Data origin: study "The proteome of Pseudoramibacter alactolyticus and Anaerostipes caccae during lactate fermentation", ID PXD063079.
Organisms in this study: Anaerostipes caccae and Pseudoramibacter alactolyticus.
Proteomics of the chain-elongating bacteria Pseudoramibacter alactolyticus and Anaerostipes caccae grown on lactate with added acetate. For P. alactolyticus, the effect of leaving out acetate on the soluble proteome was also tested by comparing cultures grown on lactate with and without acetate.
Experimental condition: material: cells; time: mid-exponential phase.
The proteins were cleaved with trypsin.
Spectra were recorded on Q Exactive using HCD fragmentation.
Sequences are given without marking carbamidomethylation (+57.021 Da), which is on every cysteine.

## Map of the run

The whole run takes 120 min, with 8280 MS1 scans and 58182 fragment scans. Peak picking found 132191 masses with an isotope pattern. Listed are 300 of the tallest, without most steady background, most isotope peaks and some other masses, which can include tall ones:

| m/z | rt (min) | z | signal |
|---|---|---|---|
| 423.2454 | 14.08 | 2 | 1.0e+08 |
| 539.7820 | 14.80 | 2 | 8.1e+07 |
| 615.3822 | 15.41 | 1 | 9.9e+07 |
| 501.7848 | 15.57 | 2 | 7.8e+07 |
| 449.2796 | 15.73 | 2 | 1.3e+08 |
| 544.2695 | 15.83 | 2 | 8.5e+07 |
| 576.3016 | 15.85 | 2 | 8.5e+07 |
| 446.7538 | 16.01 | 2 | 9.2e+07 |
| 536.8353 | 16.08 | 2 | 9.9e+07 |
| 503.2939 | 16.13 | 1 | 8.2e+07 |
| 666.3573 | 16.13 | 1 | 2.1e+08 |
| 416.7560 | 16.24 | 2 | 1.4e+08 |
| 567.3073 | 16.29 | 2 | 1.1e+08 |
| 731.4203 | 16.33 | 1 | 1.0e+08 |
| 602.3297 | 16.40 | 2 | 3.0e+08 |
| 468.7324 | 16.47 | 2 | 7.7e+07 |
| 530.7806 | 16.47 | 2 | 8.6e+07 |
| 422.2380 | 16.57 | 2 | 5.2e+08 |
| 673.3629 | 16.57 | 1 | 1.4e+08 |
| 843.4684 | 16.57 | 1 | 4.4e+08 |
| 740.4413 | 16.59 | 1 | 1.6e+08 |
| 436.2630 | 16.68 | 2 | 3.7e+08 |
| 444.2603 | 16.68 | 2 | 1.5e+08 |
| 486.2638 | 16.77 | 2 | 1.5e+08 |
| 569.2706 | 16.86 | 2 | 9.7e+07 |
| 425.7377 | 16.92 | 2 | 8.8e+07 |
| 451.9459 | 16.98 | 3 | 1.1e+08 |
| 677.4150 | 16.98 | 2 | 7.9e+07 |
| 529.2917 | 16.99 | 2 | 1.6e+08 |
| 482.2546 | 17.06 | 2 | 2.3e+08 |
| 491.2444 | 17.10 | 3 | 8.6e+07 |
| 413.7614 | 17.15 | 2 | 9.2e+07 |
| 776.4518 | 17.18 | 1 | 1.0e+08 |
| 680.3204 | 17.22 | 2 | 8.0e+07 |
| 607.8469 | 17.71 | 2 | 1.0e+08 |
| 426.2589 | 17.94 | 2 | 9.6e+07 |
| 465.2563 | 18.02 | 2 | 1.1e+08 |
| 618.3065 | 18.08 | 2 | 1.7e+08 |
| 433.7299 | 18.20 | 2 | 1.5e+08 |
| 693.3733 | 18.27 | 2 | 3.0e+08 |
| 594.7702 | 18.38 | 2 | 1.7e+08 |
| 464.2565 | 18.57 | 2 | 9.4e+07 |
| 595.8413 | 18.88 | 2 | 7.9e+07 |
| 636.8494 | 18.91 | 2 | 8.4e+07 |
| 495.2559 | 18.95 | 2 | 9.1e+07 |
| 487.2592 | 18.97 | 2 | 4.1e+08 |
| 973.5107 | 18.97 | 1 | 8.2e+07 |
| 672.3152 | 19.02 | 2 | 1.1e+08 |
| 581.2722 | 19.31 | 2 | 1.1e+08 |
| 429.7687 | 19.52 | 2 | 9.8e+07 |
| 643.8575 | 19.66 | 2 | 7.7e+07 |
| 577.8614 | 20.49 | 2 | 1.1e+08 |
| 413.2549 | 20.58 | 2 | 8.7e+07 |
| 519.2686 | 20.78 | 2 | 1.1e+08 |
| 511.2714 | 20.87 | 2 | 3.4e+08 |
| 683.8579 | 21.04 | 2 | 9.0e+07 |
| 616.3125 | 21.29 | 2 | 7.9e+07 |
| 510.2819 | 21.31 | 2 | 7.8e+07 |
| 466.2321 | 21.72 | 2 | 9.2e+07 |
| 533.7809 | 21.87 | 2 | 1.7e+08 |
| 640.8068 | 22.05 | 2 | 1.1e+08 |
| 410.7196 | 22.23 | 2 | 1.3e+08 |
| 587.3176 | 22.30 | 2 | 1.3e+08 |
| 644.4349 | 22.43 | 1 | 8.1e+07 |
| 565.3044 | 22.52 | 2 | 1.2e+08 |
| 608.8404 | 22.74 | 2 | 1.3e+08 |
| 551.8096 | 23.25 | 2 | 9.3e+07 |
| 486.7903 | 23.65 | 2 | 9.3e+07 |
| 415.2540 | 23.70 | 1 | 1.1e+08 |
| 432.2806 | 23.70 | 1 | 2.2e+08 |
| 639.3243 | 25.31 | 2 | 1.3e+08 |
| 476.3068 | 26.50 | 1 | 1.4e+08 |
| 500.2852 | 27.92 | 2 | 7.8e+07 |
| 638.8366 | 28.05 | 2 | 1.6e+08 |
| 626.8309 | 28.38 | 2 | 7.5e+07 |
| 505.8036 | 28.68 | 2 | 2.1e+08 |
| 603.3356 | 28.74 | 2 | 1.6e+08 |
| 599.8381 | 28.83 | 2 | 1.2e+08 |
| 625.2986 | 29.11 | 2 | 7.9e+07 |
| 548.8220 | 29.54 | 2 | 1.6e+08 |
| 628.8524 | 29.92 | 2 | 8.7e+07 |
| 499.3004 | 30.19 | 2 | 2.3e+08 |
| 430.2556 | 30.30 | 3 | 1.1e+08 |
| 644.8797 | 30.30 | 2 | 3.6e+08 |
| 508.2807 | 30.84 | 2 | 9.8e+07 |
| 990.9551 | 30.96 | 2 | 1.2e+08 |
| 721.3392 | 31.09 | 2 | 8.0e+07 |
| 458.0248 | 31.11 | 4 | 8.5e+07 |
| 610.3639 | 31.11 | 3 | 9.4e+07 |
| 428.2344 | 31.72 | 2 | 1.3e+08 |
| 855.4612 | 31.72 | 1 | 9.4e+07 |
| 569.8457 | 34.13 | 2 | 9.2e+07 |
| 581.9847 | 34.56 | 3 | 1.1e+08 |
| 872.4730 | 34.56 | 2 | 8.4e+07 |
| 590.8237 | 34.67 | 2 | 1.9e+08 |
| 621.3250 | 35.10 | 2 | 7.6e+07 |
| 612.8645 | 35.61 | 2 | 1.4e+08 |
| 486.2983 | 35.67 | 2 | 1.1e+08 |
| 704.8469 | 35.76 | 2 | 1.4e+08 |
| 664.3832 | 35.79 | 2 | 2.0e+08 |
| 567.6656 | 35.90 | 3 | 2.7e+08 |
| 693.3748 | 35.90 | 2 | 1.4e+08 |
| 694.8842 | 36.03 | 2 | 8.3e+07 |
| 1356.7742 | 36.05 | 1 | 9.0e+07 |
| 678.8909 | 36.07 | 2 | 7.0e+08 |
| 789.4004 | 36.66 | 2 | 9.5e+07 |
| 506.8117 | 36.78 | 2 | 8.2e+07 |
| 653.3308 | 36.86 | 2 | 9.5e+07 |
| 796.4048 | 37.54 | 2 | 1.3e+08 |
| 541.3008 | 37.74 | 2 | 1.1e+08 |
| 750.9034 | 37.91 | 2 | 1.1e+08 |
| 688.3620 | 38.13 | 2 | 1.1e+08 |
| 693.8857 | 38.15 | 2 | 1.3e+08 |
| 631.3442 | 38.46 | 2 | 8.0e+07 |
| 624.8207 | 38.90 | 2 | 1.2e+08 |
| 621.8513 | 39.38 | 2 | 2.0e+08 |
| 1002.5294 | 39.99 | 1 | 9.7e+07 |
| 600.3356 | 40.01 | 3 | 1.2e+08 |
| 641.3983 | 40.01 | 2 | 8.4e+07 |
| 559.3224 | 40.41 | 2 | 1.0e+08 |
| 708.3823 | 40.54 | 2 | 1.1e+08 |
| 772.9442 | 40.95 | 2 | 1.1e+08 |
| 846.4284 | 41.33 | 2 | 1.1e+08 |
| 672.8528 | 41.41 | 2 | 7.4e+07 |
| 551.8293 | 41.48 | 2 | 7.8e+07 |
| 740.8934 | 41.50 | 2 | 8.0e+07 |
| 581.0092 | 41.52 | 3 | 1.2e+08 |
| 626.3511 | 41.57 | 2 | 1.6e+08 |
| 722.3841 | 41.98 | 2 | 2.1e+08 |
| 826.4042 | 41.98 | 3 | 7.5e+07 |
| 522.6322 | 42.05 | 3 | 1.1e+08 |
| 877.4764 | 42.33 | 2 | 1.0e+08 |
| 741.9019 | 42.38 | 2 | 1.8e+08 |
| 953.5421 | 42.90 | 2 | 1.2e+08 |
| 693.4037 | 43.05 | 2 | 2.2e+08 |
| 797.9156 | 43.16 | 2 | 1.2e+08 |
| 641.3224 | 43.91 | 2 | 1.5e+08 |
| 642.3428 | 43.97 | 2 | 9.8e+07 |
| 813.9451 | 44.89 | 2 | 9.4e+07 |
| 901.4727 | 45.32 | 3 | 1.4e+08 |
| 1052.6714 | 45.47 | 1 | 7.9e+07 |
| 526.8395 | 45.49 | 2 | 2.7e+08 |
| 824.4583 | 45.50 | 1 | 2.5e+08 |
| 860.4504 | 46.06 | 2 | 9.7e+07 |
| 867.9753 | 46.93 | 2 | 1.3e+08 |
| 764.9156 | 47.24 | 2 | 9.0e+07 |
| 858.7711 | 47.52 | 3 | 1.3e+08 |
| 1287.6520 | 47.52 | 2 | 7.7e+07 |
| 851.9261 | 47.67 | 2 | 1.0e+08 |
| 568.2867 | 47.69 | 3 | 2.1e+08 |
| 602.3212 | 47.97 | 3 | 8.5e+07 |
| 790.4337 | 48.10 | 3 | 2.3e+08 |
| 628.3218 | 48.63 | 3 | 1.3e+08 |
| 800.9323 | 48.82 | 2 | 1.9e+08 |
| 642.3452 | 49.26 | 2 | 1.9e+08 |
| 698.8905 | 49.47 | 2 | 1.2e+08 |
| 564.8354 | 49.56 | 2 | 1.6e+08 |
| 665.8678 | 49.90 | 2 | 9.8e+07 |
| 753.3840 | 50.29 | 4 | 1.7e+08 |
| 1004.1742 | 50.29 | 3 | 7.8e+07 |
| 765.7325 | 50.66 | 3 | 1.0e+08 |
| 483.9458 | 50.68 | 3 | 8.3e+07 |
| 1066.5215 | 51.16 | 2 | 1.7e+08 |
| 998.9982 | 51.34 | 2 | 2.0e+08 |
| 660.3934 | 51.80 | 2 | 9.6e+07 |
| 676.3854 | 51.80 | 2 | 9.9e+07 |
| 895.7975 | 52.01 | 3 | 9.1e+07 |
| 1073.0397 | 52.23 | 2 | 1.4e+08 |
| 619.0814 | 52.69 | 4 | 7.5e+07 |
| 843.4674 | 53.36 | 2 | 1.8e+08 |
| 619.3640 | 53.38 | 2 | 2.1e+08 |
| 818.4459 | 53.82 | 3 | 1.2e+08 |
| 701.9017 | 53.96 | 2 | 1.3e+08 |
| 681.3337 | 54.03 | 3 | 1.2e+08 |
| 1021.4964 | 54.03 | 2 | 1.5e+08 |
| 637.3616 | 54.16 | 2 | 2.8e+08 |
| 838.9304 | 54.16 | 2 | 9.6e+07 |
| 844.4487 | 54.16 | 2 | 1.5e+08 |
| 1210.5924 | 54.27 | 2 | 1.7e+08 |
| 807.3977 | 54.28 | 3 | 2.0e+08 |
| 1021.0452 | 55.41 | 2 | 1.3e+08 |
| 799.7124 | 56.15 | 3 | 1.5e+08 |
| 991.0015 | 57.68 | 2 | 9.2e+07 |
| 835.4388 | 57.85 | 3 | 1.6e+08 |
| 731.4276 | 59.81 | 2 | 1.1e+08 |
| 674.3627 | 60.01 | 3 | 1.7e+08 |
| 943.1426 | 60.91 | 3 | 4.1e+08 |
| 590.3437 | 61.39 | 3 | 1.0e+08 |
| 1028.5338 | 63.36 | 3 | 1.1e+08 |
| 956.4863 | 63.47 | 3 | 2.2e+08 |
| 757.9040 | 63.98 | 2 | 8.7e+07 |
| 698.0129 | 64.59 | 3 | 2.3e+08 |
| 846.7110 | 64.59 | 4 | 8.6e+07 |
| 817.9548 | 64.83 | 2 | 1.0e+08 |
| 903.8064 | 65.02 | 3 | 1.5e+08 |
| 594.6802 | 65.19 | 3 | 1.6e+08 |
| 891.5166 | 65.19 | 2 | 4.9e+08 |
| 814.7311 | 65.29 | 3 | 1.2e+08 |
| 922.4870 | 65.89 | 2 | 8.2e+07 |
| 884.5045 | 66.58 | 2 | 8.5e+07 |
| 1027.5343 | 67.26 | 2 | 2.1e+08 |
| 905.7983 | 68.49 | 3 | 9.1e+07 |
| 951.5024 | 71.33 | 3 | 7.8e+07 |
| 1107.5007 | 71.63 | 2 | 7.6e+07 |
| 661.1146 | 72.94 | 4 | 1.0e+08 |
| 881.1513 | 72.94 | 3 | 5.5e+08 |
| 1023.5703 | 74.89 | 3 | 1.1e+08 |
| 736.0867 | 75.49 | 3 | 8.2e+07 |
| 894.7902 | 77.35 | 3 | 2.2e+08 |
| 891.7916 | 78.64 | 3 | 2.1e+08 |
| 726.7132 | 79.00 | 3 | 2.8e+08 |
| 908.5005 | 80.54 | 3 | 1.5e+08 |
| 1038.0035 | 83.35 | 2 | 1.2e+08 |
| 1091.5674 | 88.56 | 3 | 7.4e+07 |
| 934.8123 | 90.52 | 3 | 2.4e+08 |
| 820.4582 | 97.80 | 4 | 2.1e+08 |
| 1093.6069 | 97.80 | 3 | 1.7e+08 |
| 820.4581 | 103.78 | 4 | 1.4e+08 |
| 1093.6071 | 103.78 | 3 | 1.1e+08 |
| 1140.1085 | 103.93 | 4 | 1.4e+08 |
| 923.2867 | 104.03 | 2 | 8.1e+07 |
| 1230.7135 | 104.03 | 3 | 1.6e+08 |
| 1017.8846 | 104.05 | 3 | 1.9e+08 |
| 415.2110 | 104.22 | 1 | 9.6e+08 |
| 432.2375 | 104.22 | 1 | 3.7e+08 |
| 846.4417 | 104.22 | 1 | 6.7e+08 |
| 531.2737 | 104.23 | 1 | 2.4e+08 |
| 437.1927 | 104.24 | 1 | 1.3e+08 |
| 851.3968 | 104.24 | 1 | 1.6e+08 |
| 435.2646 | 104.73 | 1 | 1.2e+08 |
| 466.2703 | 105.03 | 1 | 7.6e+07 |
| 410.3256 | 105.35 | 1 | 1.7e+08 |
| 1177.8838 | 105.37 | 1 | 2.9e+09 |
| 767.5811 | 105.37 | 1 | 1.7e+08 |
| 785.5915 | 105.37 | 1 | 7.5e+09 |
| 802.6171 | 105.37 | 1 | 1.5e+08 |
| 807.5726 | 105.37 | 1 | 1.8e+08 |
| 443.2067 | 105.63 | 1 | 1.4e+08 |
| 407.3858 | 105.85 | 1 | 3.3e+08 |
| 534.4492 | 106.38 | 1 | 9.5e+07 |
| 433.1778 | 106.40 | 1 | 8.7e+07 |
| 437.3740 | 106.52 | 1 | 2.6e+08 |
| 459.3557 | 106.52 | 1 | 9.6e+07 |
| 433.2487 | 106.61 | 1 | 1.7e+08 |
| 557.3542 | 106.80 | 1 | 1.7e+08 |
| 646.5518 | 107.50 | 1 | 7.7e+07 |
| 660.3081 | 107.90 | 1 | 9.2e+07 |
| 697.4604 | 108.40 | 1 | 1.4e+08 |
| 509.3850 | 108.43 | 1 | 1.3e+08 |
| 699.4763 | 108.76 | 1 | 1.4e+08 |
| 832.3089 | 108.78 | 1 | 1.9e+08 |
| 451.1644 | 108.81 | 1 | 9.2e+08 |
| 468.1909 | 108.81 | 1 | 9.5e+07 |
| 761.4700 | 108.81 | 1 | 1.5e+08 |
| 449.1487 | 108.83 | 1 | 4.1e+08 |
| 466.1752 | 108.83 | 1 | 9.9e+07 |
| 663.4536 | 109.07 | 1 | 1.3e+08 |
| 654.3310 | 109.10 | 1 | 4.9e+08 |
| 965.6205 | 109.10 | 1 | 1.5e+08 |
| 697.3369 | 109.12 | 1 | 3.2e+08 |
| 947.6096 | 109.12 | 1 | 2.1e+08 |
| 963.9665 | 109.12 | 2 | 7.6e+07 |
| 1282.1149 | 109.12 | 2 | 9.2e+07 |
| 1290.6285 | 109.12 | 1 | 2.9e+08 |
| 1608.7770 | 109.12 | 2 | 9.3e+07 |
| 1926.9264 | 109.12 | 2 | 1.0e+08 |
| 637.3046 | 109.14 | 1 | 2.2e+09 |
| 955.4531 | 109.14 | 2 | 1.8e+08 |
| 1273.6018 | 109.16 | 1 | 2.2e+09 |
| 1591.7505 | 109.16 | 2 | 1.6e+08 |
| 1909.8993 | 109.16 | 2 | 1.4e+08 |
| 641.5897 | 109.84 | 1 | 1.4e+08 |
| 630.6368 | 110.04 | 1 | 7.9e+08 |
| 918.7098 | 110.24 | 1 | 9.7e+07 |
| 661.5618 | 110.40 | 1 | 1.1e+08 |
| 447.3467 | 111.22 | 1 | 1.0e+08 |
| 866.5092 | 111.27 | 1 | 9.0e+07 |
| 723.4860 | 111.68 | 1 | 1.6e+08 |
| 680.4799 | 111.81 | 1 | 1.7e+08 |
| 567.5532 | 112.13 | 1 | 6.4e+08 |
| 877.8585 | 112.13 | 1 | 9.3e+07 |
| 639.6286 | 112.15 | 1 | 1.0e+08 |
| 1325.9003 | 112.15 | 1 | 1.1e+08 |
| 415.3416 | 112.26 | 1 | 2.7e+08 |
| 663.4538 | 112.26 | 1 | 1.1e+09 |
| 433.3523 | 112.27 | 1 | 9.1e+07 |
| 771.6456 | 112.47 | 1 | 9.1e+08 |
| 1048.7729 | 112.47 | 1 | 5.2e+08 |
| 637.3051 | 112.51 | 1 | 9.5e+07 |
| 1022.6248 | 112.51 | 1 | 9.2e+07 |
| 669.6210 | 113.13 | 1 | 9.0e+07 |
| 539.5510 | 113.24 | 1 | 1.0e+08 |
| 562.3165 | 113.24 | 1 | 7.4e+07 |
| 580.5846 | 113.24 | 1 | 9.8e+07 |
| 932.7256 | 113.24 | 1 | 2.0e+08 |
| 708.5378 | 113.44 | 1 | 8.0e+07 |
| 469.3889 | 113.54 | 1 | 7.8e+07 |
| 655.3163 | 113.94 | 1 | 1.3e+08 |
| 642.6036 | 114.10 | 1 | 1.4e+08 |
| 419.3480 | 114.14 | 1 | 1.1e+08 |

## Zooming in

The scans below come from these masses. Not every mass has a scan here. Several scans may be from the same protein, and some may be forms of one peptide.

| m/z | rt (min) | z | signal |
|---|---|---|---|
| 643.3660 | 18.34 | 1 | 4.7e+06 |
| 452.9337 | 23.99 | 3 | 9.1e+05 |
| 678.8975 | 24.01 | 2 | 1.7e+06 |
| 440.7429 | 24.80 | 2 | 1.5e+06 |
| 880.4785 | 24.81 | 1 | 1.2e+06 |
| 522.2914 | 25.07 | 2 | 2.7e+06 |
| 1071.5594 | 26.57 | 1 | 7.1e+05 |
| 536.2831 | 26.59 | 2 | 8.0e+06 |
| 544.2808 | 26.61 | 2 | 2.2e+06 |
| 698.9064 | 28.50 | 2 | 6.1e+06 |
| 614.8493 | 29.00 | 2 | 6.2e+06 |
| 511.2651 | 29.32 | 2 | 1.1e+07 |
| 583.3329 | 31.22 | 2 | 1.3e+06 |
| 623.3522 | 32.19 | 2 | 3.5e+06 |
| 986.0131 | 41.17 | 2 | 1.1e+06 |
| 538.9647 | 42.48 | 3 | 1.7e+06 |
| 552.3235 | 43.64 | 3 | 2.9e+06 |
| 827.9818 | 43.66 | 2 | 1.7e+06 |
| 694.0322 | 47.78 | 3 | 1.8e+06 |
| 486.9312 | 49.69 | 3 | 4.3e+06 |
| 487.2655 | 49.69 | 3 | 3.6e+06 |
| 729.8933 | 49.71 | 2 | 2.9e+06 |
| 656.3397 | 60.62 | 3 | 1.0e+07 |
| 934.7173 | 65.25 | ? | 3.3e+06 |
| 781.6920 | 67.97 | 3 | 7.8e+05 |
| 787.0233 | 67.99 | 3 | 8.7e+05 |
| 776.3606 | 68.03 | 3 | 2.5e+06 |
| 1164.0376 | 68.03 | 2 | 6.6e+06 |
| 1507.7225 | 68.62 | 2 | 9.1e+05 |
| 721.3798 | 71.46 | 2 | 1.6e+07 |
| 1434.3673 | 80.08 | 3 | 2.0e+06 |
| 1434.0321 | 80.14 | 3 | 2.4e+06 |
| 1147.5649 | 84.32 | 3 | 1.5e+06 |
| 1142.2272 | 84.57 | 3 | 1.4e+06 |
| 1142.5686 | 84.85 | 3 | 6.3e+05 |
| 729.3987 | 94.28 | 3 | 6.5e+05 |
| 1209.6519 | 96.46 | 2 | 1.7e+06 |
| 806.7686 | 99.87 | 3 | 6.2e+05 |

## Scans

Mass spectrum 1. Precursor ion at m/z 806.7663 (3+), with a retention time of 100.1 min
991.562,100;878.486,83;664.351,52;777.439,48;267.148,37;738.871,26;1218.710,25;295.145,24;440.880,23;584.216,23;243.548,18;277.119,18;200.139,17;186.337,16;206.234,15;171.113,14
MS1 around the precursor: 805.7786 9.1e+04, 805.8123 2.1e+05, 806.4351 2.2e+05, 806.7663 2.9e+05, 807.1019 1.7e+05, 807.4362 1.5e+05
Interpreted peaks: 664.351 is y6, 777.439 is y7 +I, 878.486 is y8 +T, 991.562 is y9 +L, 1218.710 is y11 +NI, 295.145 is b2 +FF, 267.148 is a2, 171.113 is internal LG, 277.119 is internal FE
Candidate peptides:
1) FFESLYELGINILTISTSEIK picked at isotope +1	fairly confident

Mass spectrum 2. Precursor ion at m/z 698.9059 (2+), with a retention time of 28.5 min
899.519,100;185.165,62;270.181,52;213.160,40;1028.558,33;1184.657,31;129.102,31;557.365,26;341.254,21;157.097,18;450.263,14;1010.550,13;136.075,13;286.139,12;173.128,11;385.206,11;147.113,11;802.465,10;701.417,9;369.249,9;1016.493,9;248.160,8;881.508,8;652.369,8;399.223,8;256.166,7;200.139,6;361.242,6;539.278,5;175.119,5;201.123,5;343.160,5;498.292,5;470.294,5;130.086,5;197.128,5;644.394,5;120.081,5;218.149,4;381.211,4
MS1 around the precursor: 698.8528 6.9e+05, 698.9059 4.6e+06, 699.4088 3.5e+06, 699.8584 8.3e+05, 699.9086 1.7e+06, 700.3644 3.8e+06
Interpreted peaks: 147.113 is y1 +K, 248.160 is y2 +T, 361.242 is y3 +L, 557.365 is y5 +PV, 644.394 is y6 +S, 701.417 is y7 +G, 802.465 is y8 +T, 899.519 is y9 +P, 450.263 is y9 2+, 1028.558 is y10 +E, 1184.657 is y12 +GV, 213.160 is b2 +IV, 270.181 is b3 +G, 369.249 is b4 +V, 498.292 is b5 +E, 129.102 is y1-H2O, 130.086 is y1-NH3, 881.508 is y9-H2O, 1010.550 is y10-H2O, 185.165 is a2, 341.254 is a4, 470.294 is a5, 157.097 is internal VG, 197.128 is internal PV, 256.166 is internal VGV, 286.139 is internal GVE, 343.160 is internal PTGS, 385.206 is internal VGVE, 539.278 is internal PTGSPV
Candidate peptides:
1) IVGVEPTGSPVLTK	confident

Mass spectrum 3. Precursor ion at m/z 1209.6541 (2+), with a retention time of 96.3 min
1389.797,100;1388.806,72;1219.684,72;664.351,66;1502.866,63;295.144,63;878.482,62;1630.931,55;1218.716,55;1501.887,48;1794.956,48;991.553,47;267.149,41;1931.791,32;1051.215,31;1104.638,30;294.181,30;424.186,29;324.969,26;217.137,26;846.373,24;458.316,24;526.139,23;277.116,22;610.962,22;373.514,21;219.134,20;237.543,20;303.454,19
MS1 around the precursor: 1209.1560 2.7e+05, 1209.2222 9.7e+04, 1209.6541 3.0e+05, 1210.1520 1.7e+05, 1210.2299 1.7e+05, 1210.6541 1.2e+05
Interpreted peaks: 664.351 is y6, 878.482 is y8 +TI, 991.553 is y9 +L, 1104.638 is y10 +I, 1218.716 is y11 +N, 1388.806 is y13 +GI, 1501.887 is y14 +L, 1630.931 is y15 +E, 295.144 is b2 +FF, 424.186 is b3 +E, 267.149 is a2, 277.116 is internal FE, 1389.797 is y13 13C
Candidate peptides:
1) FFESLYELGINILTISTSEIK picked at isotope +1	leaning
2) FFESLYELGIN[Deamidated]ILTISTSEIK	doubtful
The 1 Da shift has two readings: isotope or deamidation.

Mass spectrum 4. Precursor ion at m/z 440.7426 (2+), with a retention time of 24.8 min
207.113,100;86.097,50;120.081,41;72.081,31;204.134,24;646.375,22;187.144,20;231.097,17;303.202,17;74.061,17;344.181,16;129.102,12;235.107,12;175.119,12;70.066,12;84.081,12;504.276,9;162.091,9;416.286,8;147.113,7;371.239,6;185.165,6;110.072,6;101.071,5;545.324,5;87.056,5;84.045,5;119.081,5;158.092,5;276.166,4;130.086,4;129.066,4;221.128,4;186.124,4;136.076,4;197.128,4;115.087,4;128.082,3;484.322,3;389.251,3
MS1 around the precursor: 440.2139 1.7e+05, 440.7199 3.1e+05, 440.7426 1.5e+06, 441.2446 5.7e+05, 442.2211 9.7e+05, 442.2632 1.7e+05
Interpreted peaks: 147.113 is y1 +K, 204.134 is y2 +G, 303.202 is y3 +V, 416.286 is y4 +L, 545.324 is y5 +E, 646.375 is y6 +T, 235.107 is b2 +SF, 129.102 is y1-H2O, 130.086 is y1-NH3, 186.124 is y2-H2O, 207.113 is a2, 231.097 is internal TE, 344.181 is internal TEL, 72.081 is imm. V, 74.061 is imm. T, 84.045 is imm. E-H2O, 84.081 is imm. K-NH3, 86.097 is imm. L/I, 120.081 is imm. F
Candidate peptides:
1) SFTELVGK	confident

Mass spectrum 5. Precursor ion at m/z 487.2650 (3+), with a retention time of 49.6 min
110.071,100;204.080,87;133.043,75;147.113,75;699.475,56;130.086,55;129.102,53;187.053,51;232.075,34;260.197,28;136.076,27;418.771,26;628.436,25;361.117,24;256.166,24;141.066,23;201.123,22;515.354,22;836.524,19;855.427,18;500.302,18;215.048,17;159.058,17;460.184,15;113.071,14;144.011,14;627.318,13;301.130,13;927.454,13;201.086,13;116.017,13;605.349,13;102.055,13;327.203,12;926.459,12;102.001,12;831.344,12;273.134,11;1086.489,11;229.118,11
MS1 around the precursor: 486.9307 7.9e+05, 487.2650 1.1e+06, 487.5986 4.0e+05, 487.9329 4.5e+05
Interpreted peaks: 147.113 is y1 +K, 260.197 is y2 +L, 515.354 is y5 +AAL, 628.436 is y6 +L, 699.475 is y7 +A, 836.524 is y8 +H, 418.771 is y8 2+, 500.302 is y9 2+ +Y, 232.075 is b2 +CA, 361.117 is b3 +E, 460.184 is b4 +V, 831.344 is b7 +YHA, 1086.489 is b10 +LAA, 129.102 is y1-H2O, 130.086 is y1-NH3, 605.349 is y11-H2O 2+, 133.043 is a1, 204.080 is a2, 201.086 is internal AE, 201.123 is internal EV-CO, 229.118 is internal EV, 256.166 is internal ALA, 273.134 is internal YH-CO, 301.130 is internal YH, 327.203 is internal ALAA, 102.055 is imm. E, 110.071 is imm. H, 136.076 is imm. Y
Candidate peptides:
1) CAEVYHALAALLK picked at isotope +1	confident

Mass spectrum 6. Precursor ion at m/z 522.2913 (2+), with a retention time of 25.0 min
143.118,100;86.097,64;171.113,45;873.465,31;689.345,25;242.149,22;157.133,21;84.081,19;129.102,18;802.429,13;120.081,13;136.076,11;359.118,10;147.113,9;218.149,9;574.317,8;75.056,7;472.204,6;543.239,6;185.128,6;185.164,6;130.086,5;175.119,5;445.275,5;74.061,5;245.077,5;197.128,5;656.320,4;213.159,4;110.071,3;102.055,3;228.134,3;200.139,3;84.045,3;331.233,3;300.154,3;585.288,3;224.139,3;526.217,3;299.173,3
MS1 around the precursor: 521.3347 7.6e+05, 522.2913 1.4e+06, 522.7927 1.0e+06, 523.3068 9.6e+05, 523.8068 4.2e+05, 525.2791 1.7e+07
Interpreted peaks: 147.113 is y1 +K, 218.149 is y2 +A, 331.233 is y3 +I, 445.275 is y4 +N, 574.317 is y5 +E, 689.345 is y6 +D, 802.429 is y7 +L, 873.465 is y8 +A, 171.113 is b2 +GI, 242.149 is b3 +A, 129.102 is y1-H2O, 130.086 is y1-NH3, 200.139 is y2-H2O, 224.139 is b3-H2O, 143.118 is a2, 157.133 is internal IA-CO, 185.128 is internal IA, 228.134 is internal NI, 245.077 is internal DE, 299.173 is internal NIA, 300.154 is internal ALD, 359.118 is internal DEN, 472.204 is internal LDEN, 84.045 is imm. E-H2O, 84.081 is imm. K-NH3, 86.097 is imm. L/I, 102.055 is imm. E
Candidate peptides:
1) GIALDENIAK	confident

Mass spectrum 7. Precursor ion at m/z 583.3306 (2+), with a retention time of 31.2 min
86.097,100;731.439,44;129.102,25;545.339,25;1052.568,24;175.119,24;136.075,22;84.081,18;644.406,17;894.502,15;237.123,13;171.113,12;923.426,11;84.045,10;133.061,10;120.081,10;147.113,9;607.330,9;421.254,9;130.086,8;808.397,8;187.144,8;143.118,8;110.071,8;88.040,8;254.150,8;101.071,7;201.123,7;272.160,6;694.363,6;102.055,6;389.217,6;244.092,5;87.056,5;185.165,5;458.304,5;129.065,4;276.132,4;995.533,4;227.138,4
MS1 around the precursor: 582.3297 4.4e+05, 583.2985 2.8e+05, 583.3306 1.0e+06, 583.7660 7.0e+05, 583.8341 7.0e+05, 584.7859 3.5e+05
Interpreted peaks: 175.119 is y1 +R, 458.304 is y4 +VLA, 545.339 is y5 +S, 644.406 is y6 +V, 731.439 is y7 +S, 894.502 is y8 +Y, 1052.568 is y10 +GT, 171.113 is b2 +IG, 272.160 is b3 +T, 254.150 is b3-H2O, 143.118 is a2, 86.097 is imm. L/I, 136.075 is imm. Y
Candidate peptides:
1) IGTYSVSVLAR	confident

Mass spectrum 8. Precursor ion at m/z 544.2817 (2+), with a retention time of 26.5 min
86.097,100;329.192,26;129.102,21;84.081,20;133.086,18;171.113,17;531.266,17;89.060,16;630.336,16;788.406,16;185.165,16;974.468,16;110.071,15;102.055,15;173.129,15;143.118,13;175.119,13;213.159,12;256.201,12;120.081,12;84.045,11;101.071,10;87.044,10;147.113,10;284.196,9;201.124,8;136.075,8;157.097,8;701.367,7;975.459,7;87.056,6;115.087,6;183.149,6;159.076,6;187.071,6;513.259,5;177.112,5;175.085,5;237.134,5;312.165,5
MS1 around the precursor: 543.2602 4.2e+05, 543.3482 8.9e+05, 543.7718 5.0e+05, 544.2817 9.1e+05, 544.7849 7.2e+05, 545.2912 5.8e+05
Interpreted peaks: 175.119 is y1 +R, 329.192 is y3 +PG, 531.266 is y4 +W[Oxidation], 630.336 is y5 +V, 701.367 is y6 +A, 788.406 is y7 +S, 974.468 is y9 +GE, 171.113 is b2 +LG, 312.165 is y3-NH3, 513.259 is y4-H2O, 143.118 is a2, 159.076 is internal SA, 187.071 is internal GE, 84.045 is imm. E-H2O, 86.097 is imm. L/I, 102.055 is imm. E
Candidate peptides:
1) LGESAVW[Oxidation]PGR	leaning

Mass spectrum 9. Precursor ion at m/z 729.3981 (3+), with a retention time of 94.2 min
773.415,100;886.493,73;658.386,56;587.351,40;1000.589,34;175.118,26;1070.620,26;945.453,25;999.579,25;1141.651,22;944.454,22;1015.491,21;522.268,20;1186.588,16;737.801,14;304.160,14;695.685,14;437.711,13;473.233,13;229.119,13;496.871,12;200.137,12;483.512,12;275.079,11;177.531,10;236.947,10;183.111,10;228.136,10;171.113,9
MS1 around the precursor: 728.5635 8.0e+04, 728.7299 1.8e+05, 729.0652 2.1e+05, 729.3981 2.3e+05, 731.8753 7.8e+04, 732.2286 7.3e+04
Interpreted peaks: 175.118 is y1 +R, 304.160 is y2 +E, 587.351 is y5 +GLL, 658.386 is y6 +A, 773.415 is y7 +D, 886.493 is y8 +L, 999.579 is y9 +L, 1070.620 is y10 +A, 1141.651 is y11 +A, 171.113 is b2 +GI, 944.454 is b10, 229.119 is internal ID, 945.453 is b10 13C, 1000.589 is y9 13C
Candidate peptides:
1) GICGSGIIDAVAALLDAGLLER picked at isotope +2	confident

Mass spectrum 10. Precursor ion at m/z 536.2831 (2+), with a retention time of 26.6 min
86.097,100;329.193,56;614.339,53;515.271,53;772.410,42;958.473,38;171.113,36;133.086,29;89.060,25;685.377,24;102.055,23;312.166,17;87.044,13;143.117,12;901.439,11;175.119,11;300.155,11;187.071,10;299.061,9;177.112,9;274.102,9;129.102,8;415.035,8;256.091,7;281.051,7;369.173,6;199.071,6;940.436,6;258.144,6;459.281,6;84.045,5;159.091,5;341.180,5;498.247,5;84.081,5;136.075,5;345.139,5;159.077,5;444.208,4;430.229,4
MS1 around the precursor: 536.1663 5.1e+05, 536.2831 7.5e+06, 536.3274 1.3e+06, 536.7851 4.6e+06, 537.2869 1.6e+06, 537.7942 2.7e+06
Interpreted peaks: 175.119 is y1 +R, 329.193 is y3 +PG, 515.271 is y4 +W, 614.339 is y5 +V, 685.377 is y6 +A, 772.410 is y7 +S, 958.473 is y9 +GE, 171.113 is b2 +LG, 300.155 is b3 +E, 312.166 is y3-NH3, 498.247 is y4-NH3, 369.173 is b4-H2O, 143.117 is a2, 159.077 is internal SA, 187.071 is internal GE, 256.091 is internal GES-H2O, 258.144 is internal SAV, 274.102 is internal GES, 345.139 is internal GESA, 84.045 is imm. E-H2O, 86.097 is imm. L/I, 102.055 is imm. E, 159.091 is imm. W
Candidate peptides:
1) LGESAVWPGR	confident

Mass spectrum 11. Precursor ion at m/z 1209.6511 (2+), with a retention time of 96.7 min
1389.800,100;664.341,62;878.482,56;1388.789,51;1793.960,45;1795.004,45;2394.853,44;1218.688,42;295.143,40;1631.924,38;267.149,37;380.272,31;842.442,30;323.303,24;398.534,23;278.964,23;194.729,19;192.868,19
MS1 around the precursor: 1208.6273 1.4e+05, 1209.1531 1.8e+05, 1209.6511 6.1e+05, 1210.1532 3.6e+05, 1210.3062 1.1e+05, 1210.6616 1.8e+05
Interpreted peaks: 664.341 is y6, 878.482 is y8 +TI, 1218.688 is y11 +NIL, 1388.789 is y13 +GI, 1793.960 is y16 +YEL, 295.143 is b2 +FF, 267.149 is a2, 1389.800 is y13 13C
Candidate peptides:
1) FFESLYELGINILTISTSEIK picked at isotope +1	fairly confident

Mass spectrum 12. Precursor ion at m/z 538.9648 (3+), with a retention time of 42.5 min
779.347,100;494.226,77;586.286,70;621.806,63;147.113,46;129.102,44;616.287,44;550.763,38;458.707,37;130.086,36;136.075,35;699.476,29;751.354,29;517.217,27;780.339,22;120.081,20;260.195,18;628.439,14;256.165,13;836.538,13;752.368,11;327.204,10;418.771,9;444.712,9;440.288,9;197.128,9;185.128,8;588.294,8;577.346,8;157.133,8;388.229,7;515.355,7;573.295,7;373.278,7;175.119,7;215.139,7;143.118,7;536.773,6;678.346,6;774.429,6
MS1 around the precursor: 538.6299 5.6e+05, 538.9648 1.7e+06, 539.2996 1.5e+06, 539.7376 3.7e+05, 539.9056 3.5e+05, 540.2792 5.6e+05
Interpreted peaks: 147.113 is y1 +K, 260.195 is y2 +L, 373.278 is y3 +L, 515.355 is y5 +AA, 628.439 is y6 +L, 699.476 is y7 +A, 836.538 is y8 +H, 418.771 is y8 2+, 517.217 is b4, 616.287 is b5 +V, 779.347 is b6 +Y, 458.707 is b7 2+ +H, 494.226 is b8 2+ +A, 550.763 is b9 2+ +L, 586.286 is b10 2+ +A, 621.806 is b11 2+ +A, 678.346 is b12 2+ +L, 129.102 is y1-H2O, 130.086 is y1-NH3, 588.294 is a5, 751.354 is a6, 157.133 is internal AL-CO, 185.128 is internal AL, 256.165 is internal ALA, 327.204 is internal ALAA, 136.075 is imm. Y
Candidate peptides:
1) RCAEVYHALAALLK	confident

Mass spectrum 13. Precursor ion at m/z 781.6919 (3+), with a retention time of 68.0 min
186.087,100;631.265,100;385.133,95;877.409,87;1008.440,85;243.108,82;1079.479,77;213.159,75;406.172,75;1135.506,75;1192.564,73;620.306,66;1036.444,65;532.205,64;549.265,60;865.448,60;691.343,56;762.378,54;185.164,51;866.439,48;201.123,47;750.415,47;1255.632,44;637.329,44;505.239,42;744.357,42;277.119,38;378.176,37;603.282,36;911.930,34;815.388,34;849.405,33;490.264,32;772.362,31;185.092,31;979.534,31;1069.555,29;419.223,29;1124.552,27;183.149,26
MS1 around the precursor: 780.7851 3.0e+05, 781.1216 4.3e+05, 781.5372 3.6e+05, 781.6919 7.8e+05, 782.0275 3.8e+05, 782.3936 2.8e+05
Interpreted peaks: 549.265 is y4, 620.306 is y5 +A, 691.343 is y6 +A, 762.378 is y7 +A, 877.409 is y8 +D, 1008.440 is y9 +M, 1079.479 is y10 +A, 1192.564 is y11 +L, 186.087 is b2 +NA, 243.108 is b3 +G, 406.172 is b4 +Y, 505.239 is b5 +V, 603.282 is y5-NH3, 378.176 is a4, 185.164 is internal VL-CO, 213.159 is internal VL
Candidate peptides:
1) NAGYVP[Oxidation]GDDFVLAMDAAASEWK	fairly confident

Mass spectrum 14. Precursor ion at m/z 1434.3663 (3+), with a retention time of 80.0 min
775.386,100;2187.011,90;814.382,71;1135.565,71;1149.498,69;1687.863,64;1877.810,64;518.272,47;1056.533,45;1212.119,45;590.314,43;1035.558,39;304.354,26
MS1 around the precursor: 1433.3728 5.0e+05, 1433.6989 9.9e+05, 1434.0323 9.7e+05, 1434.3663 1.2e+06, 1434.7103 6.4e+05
Interpreted peaks: 518.272 is y4, 775.386 is y6 +WA, 1877.810 is y16, 2187.011 is y19 +PIV, 814.382 is b7, 1135.565 is b10 +IAH, 1056.533 is b18 2+
Candidate peptides:
1) HFTADELIAHWASLVEKYPIVSIEDGLDEEDWAGWQK picked at isotope +3	tentative

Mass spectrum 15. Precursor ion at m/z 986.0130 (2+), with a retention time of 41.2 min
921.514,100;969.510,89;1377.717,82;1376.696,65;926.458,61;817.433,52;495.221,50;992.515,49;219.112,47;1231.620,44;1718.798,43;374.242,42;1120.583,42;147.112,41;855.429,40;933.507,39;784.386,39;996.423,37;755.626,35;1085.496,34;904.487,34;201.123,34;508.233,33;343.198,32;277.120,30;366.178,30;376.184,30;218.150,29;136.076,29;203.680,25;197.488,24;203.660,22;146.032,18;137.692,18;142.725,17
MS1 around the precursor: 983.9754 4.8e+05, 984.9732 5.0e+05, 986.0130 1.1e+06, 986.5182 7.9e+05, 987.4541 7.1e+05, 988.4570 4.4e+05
Interpreted peaks: 147.112 is y1 +K, 218.150 is y2 +A, 374.242 is y4 +GV, 992.515 is y9, 1120.583 is y10 +K, 1376.696 is y13 +GAQ, 219.112 is b2 +FA, 366.178 is b3 +F, 495.221 is b4 +E, 201.123 is y2-NH3, 1231.620 is y11-NH3, 376.184 is internal FEV
Candidate peptides:
1) FAFEVGAQKVEFDQGVAK picked at isotope +1	confident

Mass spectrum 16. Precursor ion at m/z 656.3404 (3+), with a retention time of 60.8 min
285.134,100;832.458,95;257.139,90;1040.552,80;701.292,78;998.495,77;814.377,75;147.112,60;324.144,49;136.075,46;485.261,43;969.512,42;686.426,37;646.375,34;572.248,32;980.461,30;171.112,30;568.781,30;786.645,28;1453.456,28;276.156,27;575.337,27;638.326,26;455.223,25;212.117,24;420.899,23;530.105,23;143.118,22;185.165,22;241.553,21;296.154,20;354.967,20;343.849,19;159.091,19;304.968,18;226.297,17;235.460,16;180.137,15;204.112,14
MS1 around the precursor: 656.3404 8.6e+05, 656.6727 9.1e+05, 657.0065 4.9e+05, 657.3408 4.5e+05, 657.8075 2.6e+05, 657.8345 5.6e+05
Interpreted peaks: 147.112 is y1 +K, 276.156 is y2 +E, 575.337 is y5 +SLV, 646.375 is y6 +A, 832.458 is y7 +W, 969.512 is y8 +H, 485.261 is y8 2+, 1040.552 is y9 +A, 285.134 is b2 +HF, 572.248 is b5 +TAD, 701.292 is b6 +E, 814.377 is b7 +L, 998.495 is b9 +IA, 455.223 is b8-H2O 2+, 257.139 is a2, 324.144 is internal HW, 159.091 is imm. W
Candidate peptides:
1) HFTADELIAHWASLVEK	confident

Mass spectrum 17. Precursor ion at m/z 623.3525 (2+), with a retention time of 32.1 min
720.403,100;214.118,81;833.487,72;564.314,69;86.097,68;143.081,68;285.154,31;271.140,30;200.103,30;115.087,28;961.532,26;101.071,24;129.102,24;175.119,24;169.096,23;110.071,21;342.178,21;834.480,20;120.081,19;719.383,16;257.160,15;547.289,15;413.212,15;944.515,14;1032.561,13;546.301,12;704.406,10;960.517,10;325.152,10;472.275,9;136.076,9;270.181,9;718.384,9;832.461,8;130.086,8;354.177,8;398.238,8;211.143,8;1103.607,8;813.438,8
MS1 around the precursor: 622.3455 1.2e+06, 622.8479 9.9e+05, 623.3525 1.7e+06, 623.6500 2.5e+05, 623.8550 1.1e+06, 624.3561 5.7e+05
Interpreted peaks: 175.119 is y1 +R, 564.314 is y4 +P[Oxidation]LY, 720.403 is y6 +GV, 833.487 is y7 +L, 143.081 is b2 +AA, 214.118 is b3 +A, 285.154 is b4 +A, 413.212 is b5 +Q, 546.301 is y4-H2O, 547.289 is y4-NH3, 944.515 is y8-NH3, 115.087 is a2, 257.160 is a4, 200.103 is internal AQ, 270.181 is internal LGV, 271.140 is internal AAQ, 342.178 is internal AAAQ, 398.238 is internal QLGV, 86.097 is imm. L/I, 101.071 is imm. Q, 136.076 is imm. Y
Candidate peptides:
1) AAAAQLGVP[Oxidation]LYR	tentative

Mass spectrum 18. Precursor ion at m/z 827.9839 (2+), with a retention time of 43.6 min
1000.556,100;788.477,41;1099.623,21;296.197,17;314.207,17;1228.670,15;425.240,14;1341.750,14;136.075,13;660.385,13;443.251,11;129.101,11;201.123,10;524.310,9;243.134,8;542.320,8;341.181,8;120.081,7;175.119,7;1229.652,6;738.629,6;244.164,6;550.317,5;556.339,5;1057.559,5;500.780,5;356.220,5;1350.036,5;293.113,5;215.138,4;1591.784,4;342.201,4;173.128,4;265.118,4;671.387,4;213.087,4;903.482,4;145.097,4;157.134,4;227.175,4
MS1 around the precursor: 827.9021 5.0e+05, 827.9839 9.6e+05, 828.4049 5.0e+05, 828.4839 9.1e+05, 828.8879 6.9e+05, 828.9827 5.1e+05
Interpreted peaks: 175.119 is y1 +R, 660.385 is y6, 788.477 is y7 +K, 1000.556 is y9 +PD, 500.780 is y9 2+, 1099.623 is y10 +V, 550.317 is y10 2+, 1228.670 is y11 +E, 1341.750 is y12 +L, 201.123 is b2 +IS, 314.207 is b3 +I, 556.339 is b5 +LE, 443.251 is y8-H2O 2+, 296.197 is b3-H2O, 173.128 is a2, 213.087 is internal PD, 215.138 is internal LE-CO, 227.175 is internal IL, 243.134 is internal LE, 341.181 is internal PDK, 342.201 is internal LEV, 356.220 is internal ILE, 120.081 is imm. F
Candidate peptides:
1) ISILEVPDKPGIAFR	confident

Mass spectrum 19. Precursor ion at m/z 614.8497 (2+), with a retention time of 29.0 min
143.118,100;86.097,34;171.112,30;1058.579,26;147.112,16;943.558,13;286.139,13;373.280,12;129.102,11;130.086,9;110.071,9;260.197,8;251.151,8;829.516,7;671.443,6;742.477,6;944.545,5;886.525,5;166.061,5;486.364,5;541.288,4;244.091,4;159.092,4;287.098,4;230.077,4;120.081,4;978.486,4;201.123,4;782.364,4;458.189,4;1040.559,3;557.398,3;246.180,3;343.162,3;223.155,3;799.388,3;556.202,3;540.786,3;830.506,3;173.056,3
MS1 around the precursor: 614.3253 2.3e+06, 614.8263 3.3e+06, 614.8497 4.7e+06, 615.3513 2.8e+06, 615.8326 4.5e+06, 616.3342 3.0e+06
Interpreted peaks: 147.112 is y1 +K, 260.197 is y2 +I, 373.280 is y3 +L, 486.364 is y4 +I, 557.398 is y5 +A, 671.443 is y6 +N, 742.477 is y7 +A, 829.516 is y8 +S, 886.525 is y9 +G, 943.558 is y10 +G, 1058.579 is y11 +D, 171.112 is b2 +GI, 286.139 is b3 +D, 343.162 is b4 +G, 129.102 is y1-H2O, 130.086 is y1-NH3, 1040.559 is y11-H2O, 143.118 is a2, 173.056 is internal DG, 230.077 is internal DGG, 86.097 is imm. L/I
Candidate peptides:
1) GIDGGSANAILIK	confident

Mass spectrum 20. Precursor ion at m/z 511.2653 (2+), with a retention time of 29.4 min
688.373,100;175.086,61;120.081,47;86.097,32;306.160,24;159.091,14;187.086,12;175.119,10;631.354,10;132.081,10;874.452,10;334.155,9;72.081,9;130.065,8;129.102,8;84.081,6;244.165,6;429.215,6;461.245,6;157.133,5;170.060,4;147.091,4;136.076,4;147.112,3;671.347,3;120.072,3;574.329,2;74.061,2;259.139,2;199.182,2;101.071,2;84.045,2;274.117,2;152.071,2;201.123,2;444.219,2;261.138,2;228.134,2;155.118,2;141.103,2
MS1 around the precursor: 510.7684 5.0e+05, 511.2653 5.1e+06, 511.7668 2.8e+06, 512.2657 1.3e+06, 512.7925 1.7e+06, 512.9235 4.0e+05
Interpreted peaks: 175.119 is y1 +R, 461.245 is y4 +NAT, 574.329 is y5 +L, 631.354 is y6 +G, 688.373 is y7 +G, 874.452 is y8 +W, 334.155 is b2 +FW, 259.139 is y2-NH3, 444.219 is y4-NH3, 671.347 is y7-NH3, 429.215 is y8-NH3 2+, 306.160 is a2, 228.134 is internal LN, 74.061 is imm. T, 86.097 is imm. L/I, 120.081 is imm. F, 159.091 is imm. W
Candidate peptides:
1) FWGGLNATR	confident

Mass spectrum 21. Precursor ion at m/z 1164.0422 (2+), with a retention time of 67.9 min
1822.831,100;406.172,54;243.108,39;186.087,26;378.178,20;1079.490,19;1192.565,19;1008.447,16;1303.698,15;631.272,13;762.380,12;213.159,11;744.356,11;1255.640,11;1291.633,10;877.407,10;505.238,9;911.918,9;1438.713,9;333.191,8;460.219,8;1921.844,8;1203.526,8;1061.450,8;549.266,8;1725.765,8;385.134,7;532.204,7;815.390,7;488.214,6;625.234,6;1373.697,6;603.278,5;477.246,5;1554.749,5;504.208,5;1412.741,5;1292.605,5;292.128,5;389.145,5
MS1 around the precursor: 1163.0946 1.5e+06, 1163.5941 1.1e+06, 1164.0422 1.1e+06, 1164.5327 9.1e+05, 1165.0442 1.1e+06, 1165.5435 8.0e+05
Compared with scan 13, this peptide measures about 15.98 Da lighter. Recurring here: scan 13's b4, b5, y4, y7, y8, y9, y10 and y11.
Interpreted peaks: 333.191 is y2 +WK, 549.266 is y4 +SE, 762.380 is y7 +AAA, 877.407 is y8 +D, 1008.447 is y9 +M, 1079.490 is y10 +A, 1192.565 is y11 +L, 1291.633 is y12 +V, 1438.713 is y13 +F, 1725.765 is y16 +GDD, 1822.831 is y17 +P, 911.918 is y17 2+, 186.087 is b2 +NA, 243.108 is b3 +G, 406.172 is b4 +Y, 505.238 is b5 +V, 603.278 is y5-NH3, 389.145 is b4-NH3, 488.214 is b5-NH3, 378.178 is a4, 477.246 is a5, 213.159 is internal VL, 292.128 is internal AGY, 385.134 is internal PGDD, 532.204 is internal PGDDF, 631.272 is internal PGDDFV
Candidate peptides:
1) NAGYVPGDDFVLAMDAAASEWK	confident

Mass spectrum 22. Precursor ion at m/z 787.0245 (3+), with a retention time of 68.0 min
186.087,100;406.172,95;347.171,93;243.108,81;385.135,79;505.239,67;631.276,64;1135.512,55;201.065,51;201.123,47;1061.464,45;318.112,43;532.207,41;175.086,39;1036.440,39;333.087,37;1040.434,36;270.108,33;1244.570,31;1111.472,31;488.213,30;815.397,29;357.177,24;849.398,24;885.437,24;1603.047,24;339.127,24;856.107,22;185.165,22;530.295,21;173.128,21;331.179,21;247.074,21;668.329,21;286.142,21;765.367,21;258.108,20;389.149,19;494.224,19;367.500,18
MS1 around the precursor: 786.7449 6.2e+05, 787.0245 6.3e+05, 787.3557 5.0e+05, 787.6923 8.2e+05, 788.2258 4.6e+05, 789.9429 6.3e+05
Interpreted peaks: 494.224 is y3 +EW[Dioxidation]K, 1040.434 is y9, 1111.472 is y10 +A, 186.087 is b2 +NA, 243.108 is b3 +G, 406.172 is b4 +Y, 505.239 is b5 +V, 1036.440 is b10, 1135.512 is b11 +V, 347.171 is y2-H2O, 389.149 is b4-NH3, 488.213 is b5-NH3, 258.108 is internal DAA, 270.108 is internal PGD, 318.112 is internal AMD, 385.135 is internal PGDD, 532.207 is internal PGDDF, 631.276 is internal PGDDFV
Candidate peptides:
1) NAGYVPGDDFVLAMDAAASEW[Dioxidation]K	doubtful

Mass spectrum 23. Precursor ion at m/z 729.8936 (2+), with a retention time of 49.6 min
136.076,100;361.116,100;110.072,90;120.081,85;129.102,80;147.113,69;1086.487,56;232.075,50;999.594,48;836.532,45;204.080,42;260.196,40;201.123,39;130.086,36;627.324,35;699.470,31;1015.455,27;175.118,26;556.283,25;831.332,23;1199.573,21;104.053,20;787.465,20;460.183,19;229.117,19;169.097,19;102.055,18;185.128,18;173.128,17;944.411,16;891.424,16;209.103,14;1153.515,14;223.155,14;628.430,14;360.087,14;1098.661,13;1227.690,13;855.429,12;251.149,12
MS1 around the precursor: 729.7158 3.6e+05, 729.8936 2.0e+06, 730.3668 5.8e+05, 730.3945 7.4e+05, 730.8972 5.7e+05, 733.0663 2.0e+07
Relative to scan 12, the neutral mass is about 156.10 Da lighter. Shared peaks include scan 12's y1, y2, y6, y7 and y8. Moved by the same mass: scan 12's b4 to 361.116 (b3 here), b5 to 460.183 (b4 here).
Interpreted peaks: 147.113 is y1 +K, 260.196 is y2 +L, 628.430 is y6, 699.470 is y7 +A, 836.532 is y8 +H, 999.594 is y9 +Y, 1098.661 is y10 +V, 1227.690 is y11 +E, 232.075 is b2 +CA, 361.116 is b3 +E, 460.183 is b4 +V, 831.332 is b7 +YHA, 944.411 is b8 +L, 1015.455 is b9 +A, 1086.487 is b10 +A, 1199.573 is b11 +L, 129.102 is y1-H2O, 130.086 is y1-NH3, 204.080 is a2, 185.128 is internal AL, 201.123 is internal EV-CO, 209.103 is internal HA, 229.117 is internal EV, 102.055 is imm. E, 110.072 is imm. H, 136.076 is imm. Y
Candidate peptides:
1) CAEVYHALAALLK	confident

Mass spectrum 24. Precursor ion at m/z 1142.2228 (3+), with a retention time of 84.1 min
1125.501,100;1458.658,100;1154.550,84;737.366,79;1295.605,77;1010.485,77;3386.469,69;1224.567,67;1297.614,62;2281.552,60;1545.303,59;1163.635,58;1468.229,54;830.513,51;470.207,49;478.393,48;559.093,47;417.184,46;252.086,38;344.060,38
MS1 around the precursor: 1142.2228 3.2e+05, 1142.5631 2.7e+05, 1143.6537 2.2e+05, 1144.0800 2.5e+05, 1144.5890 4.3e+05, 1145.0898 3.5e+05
Interpreted peaks: 737.366 is y7, 1010.485 is y10 +AAM, 1125.501 is y11 +D, 1224.567 is y12 +V, 1295.605 is y13 +A, 1458.658 is y14 +Y, 1163.635 is b13
Candidate peptides:
1) AVANIAGPIADAVIGMDASDIYAVDAAMFAADGTR picked at isotope +1	tentative

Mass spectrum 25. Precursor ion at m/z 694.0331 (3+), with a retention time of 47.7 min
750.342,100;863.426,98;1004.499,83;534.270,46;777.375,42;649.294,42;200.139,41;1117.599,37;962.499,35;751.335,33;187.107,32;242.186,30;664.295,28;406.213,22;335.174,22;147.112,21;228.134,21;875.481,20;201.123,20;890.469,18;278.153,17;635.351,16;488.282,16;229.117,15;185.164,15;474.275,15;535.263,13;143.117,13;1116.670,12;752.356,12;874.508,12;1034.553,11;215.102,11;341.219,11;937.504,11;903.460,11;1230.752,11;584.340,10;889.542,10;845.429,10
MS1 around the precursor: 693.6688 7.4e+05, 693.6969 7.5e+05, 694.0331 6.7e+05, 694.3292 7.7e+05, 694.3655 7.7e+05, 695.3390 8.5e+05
Interpreted peaks: 147.112 is y1 +K, 278.153 is y2 +M, 335.174 is y3 +G, 406.213 is y4 +A, 534.270 is y6 +GA, 649.294 is y7 +D, 750.342 is y8 +T, 863.426 is y9 +L, 962.499 is y10 +V, 228.134 is b2 +NL, 341.219 is b3 +L, 584.340 is b5 +KD, 1004.499 is b9, 1117.599 is b10 +L, 845.429 is y9-H2O, 200.139 is a2, 242.186 is internal LK
Candidate peptides:
1) NLLKDYGAELVLTDGAAGMK picked at isotope +1	confident

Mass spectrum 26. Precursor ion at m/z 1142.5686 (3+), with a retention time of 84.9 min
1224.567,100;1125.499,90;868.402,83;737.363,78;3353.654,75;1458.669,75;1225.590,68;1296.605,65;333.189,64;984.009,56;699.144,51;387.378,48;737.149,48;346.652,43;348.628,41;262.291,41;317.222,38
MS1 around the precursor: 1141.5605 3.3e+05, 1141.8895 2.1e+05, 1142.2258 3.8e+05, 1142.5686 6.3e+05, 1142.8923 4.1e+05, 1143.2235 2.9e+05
Interpreted peaks: 333.189 is y3 +GTR, 737.363 is y7, 868.402 is y8 +M, 1125.499 is y11 +DAA, 1224.567 is y12 +V, 1458.669 is y14 +YA
Candidate peptides:
1) AVANIAGPIADAVIGMDASDIYAVDAAMFAADGTR picked at isotope +2	tentative

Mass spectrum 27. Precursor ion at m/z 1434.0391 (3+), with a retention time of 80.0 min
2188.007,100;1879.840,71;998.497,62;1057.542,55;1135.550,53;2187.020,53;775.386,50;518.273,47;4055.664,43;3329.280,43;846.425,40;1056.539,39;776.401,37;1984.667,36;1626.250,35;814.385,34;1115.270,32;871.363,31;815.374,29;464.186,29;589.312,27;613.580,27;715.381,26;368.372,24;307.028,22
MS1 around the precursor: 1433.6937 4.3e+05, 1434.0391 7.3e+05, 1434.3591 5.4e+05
Interpreted peaks: 518.273 is y4, 589.312 is y5 +A, 775.386 is y6 +W, 2187.020 is y19, 814.385 is b7, 998.497 is b9 +IA, 1135.550 is b10 +H, 846.425 is b15 2+, 1056.539 is b18 2+ +EKY, 2188.007 is y19 13C
Candidate peptides:
1) HFTADELIAHWASLVEKYPIVSIEDGLDEEDWAGWQK picked at isotope +2	tentative

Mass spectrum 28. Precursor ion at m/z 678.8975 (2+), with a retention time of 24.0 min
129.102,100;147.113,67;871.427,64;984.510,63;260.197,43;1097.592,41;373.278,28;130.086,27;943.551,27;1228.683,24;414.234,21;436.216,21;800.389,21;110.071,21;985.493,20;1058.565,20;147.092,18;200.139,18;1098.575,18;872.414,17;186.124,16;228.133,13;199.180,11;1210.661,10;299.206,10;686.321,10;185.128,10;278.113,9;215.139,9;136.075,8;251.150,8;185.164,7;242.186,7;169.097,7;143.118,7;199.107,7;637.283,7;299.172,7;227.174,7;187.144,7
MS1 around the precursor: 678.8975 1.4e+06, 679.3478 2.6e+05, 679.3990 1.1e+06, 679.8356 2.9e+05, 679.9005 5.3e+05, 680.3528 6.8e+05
Relative to scan 19, the neutral mass is about 128.10 Da heavier. The peaks in common include that scan's y1, y2, y3, y10 and y11. Shifted by that mass: scan 19's b2 to 299.206 (b3 here), b3 to 414.234 (b4 here).
Interpreted peaks: 147.113 is y1 +K, 260.197 is y2 +I, 373.278 is y3 +L, 943.551 is y10, 1058.565 is y11 +D, 1228.683 is y13 +GI, 186.124 is b2 +KG, 299.206 is b3 +I, 414.234 is b4 +D, 800.389 is b9, 871.427 is b10 +A, 436.216 is b10 2+, 984.510 is b11 +I, 1097.592 is b12 +L, 1210.661 is b13 +I, 129.102 is y1-H2O, 130.086 is y1-NH3, 242.186 is y2-H2O, 169.097 is b2-NH3, 185.128 is internal AI, 199.180 is internal IL-CO, 227.174 is internal IL, 299.172 is internal NAI
Candidate peptides:
1) KGIDGGSANAILIK	confident

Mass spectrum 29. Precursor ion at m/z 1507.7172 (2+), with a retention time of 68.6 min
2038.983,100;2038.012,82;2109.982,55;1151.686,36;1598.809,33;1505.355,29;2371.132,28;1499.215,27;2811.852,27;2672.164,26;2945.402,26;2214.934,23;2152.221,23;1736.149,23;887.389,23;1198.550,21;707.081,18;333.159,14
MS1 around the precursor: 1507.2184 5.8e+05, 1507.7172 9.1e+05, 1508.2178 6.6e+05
Interpreted peaks: 1151.686 is y10, 2038.012 is y18, 887.389 is b10-H2O
Candidate peptides:
1) ATAVGDEGGFAPDLDSDEDTIEHILQAVK picked at isotope +1	doubtful
2) ATAVGDEGGFAPDLDSDEDTIEHILQ[Deamidated]AVK	doubtful
The 1 Da shift has two readings: isotope or deamidation.

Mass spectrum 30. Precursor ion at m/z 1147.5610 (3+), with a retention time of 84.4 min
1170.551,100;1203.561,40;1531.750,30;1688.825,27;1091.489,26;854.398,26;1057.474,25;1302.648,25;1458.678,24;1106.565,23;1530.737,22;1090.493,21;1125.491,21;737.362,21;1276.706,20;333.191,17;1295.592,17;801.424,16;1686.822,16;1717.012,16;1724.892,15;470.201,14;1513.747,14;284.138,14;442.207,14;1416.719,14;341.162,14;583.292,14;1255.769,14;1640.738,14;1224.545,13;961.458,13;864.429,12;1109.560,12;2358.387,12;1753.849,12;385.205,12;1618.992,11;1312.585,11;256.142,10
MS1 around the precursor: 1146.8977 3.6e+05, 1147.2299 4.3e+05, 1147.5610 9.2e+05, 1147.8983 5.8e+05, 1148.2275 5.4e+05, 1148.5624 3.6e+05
Interpreted peaks: 333.191 is y3 +GTR, 737.362 is y7, 1125.491 is y11, 1224.545 is y12 +V, 1295.592 is y13 +A, 1458.678 is y14 +Y, 1276.706 is b14, 1753.849 is b19
Candidate peptides:
1) AVANIAGPIADAVIGM[Oxidation]DASDIYAVDAAMFAADGTR picked at isotope +1	tentative

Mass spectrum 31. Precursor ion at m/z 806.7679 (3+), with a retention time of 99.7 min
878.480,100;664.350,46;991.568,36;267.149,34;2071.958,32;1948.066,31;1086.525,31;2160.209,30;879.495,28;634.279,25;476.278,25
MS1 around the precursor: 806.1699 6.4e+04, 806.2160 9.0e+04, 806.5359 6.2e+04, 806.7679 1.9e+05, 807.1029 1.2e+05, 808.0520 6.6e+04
Interpreted peaks: 476.278 is y4, 664.350 is y6 +ST, 878.480 is y8 +TI, 991.568 is y9 +L, 1086.525 is b9, 267.149 is a2
Candidate peptides:
1) FFESLYELGINILTISTSEIK picked at isotope +1	fairly confident

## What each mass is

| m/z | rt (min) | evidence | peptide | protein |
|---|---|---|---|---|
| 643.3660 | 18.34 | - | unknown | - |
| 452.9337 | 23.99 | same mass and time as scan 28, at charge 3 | KGIDGGSANAILIK | eno |
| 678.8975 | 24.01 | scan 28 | KGIDGGSANAILIK | eno |
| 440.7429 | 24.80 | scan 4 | SFTELVGK | cysK |
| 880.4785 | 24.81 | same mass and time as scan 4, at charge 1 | SFTELVGK | cysK |
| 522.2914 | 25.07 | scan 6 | GIALDENIAK | Aspartokinase (E6MEF1) |
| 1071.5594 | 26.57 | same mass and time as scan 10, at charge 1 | LGESAVWPGR | eno |
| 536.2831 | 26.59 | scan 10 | LGESAVWPGR | eno |
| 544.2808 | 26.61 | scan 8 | LGESAVW[Oxidation]PGR (uncertain) | eno, if the peptide is right |
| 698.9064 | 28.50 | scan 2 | IVGVEPTGSPVLTK | cysK |
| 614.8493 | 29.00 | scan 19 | GIDGGSANAILIK | eno |
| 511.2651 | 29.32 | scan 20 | FWGGLNATR | eno |
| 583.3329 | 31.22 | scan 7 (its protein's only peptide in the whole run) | IGTYSVSVLAR | mtnA (rests on one peptide) |
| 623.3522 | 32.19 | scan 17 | AAAAQLGVP[Oxidation]LYR (uncertain) | eno, if the peptide is right |
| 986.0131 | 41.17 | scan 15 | FAFEVGAQKVEFDQGVAK picked at isotope +1 | Aspartokinase (E6MEF1) |
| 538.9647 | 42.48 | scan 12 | RCAEVYHALAALLK | eno |
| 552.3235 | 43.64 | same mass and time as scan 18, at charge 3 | ISILEVPDKPGIAFR | Aspartokinase (E6MEF1) |
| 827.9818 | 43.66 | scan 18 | ISILEVPDKPGIAFR | Aspartokinase (E6MEF1) |
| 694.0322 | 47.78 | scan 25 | NLLKDYGAELVLTDGAAGMK picked at isotope +1 | cysK |
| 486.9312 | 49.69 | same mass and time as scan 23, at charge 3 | CAEVYHALAALLK | eno |
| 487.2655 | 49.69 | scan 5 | CAEVYHALAALLK picked at isotope +1 | eno |
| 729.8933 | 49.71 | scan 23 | CAEVYHALAALLK | eno |
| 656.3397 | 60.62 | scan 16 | HFTADELIAHWASLVEK | eno |
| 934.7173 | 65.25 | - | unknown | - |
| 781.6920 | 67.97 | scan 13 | NAGYVP[Oxidation]GDDFVLAMDAAASEWK | eno |
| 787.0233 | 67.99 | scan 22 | NAGYVPGDDFVLAMDAAASEW[Dioxidation]K (only a guess) | eno, if the peptide is right |
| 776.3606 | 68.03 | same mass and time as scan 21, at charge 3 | NAGYVPGDDFVLAMDAAASEWK | eno |
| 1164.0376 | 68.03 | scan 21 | NAGYVPGDDFVLAMDAAASEWK | eno |
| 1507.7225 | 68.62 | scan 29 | ATAVGDEGGFAPDLDSDEDTIEHILQAVK picked at isotope +1 (only a guess) | eno, if the peptide is right |
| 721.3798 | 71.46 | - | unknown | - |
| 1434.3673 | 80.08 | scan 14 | HFTADELIAHWASLVEKYPIVSIEDGLDEEDWAGWQK picked at isotope +3 (uncertain) | eno, if the peptide is right |
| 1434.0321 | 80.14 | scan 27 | HFTADELIAHWASLVEKYPIVSIEDGLDEEDWAGWQK picked at isotope +2 (uncertain) | eno, if the peptide is right |
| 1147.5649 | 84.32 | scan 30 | AVANIAGPIADAVIGM[Oxidation]DASDIYAVDAAMFAADGTR picked at isotope +1 (uncertain) | eno, if the peptide is right |
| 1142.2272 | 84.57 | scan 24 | AVANIAGPIADAVIGMDASDIYAVDAAMFAADGTR picked at isotope +1 (uncertain) | eno, if the peptide is right |
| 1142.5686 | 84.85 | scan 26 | AVANIAGPIADAVIGMDASDIYAVDAAMFAADGTR picked at isotope +2 (uncertain) | eno, if the peptide is right |
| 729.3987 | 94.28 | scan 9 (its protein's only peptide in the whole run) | GICGSGIIDAVAALLDAGLLER picked at isotope +2 | 2Fe-2S iron-sulfur cluster binding domain protein (E6MEA9) (rests on one peptide) |
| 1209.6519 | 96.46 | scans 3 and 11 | FFESLYELGINILTISTSEIK picked at isotope +1 | Aspartokinase (E6MEF1) |
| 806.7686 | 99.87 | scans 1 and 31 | FFESLYELGINILTISTSEIK picked at isotope +1 | Aspartokinase (E6MEF1) |

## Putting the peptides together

- Scans 1, 3, 6, 11, 15, 18 and 31: 4 peptides of Aspartokinase (HMP0721_0384, E6MEF1). These scans cover residues 255-279, 325-342 and 360-380 of its 403 residues.
- Scans 2, 4 and 25: 3 peptides of Cysteine synthase (cysK, E6MGQ2). These scans cover residues 7-14, 107-126 and 202-215 of its 306 residues.
- Scans 5, 10, 12, 13, 16, 19, 20, 21, 23 and 28: 8 peptides of Enolase (eno, E6MHG6). These scans cover residues 139-147, 187-200, 234-255, 272-288, 334-347 and 421-430 of its 432 residues. Scans 8, 14, 17, 22, 24, 26, 27, 29 and 30 may belong here too.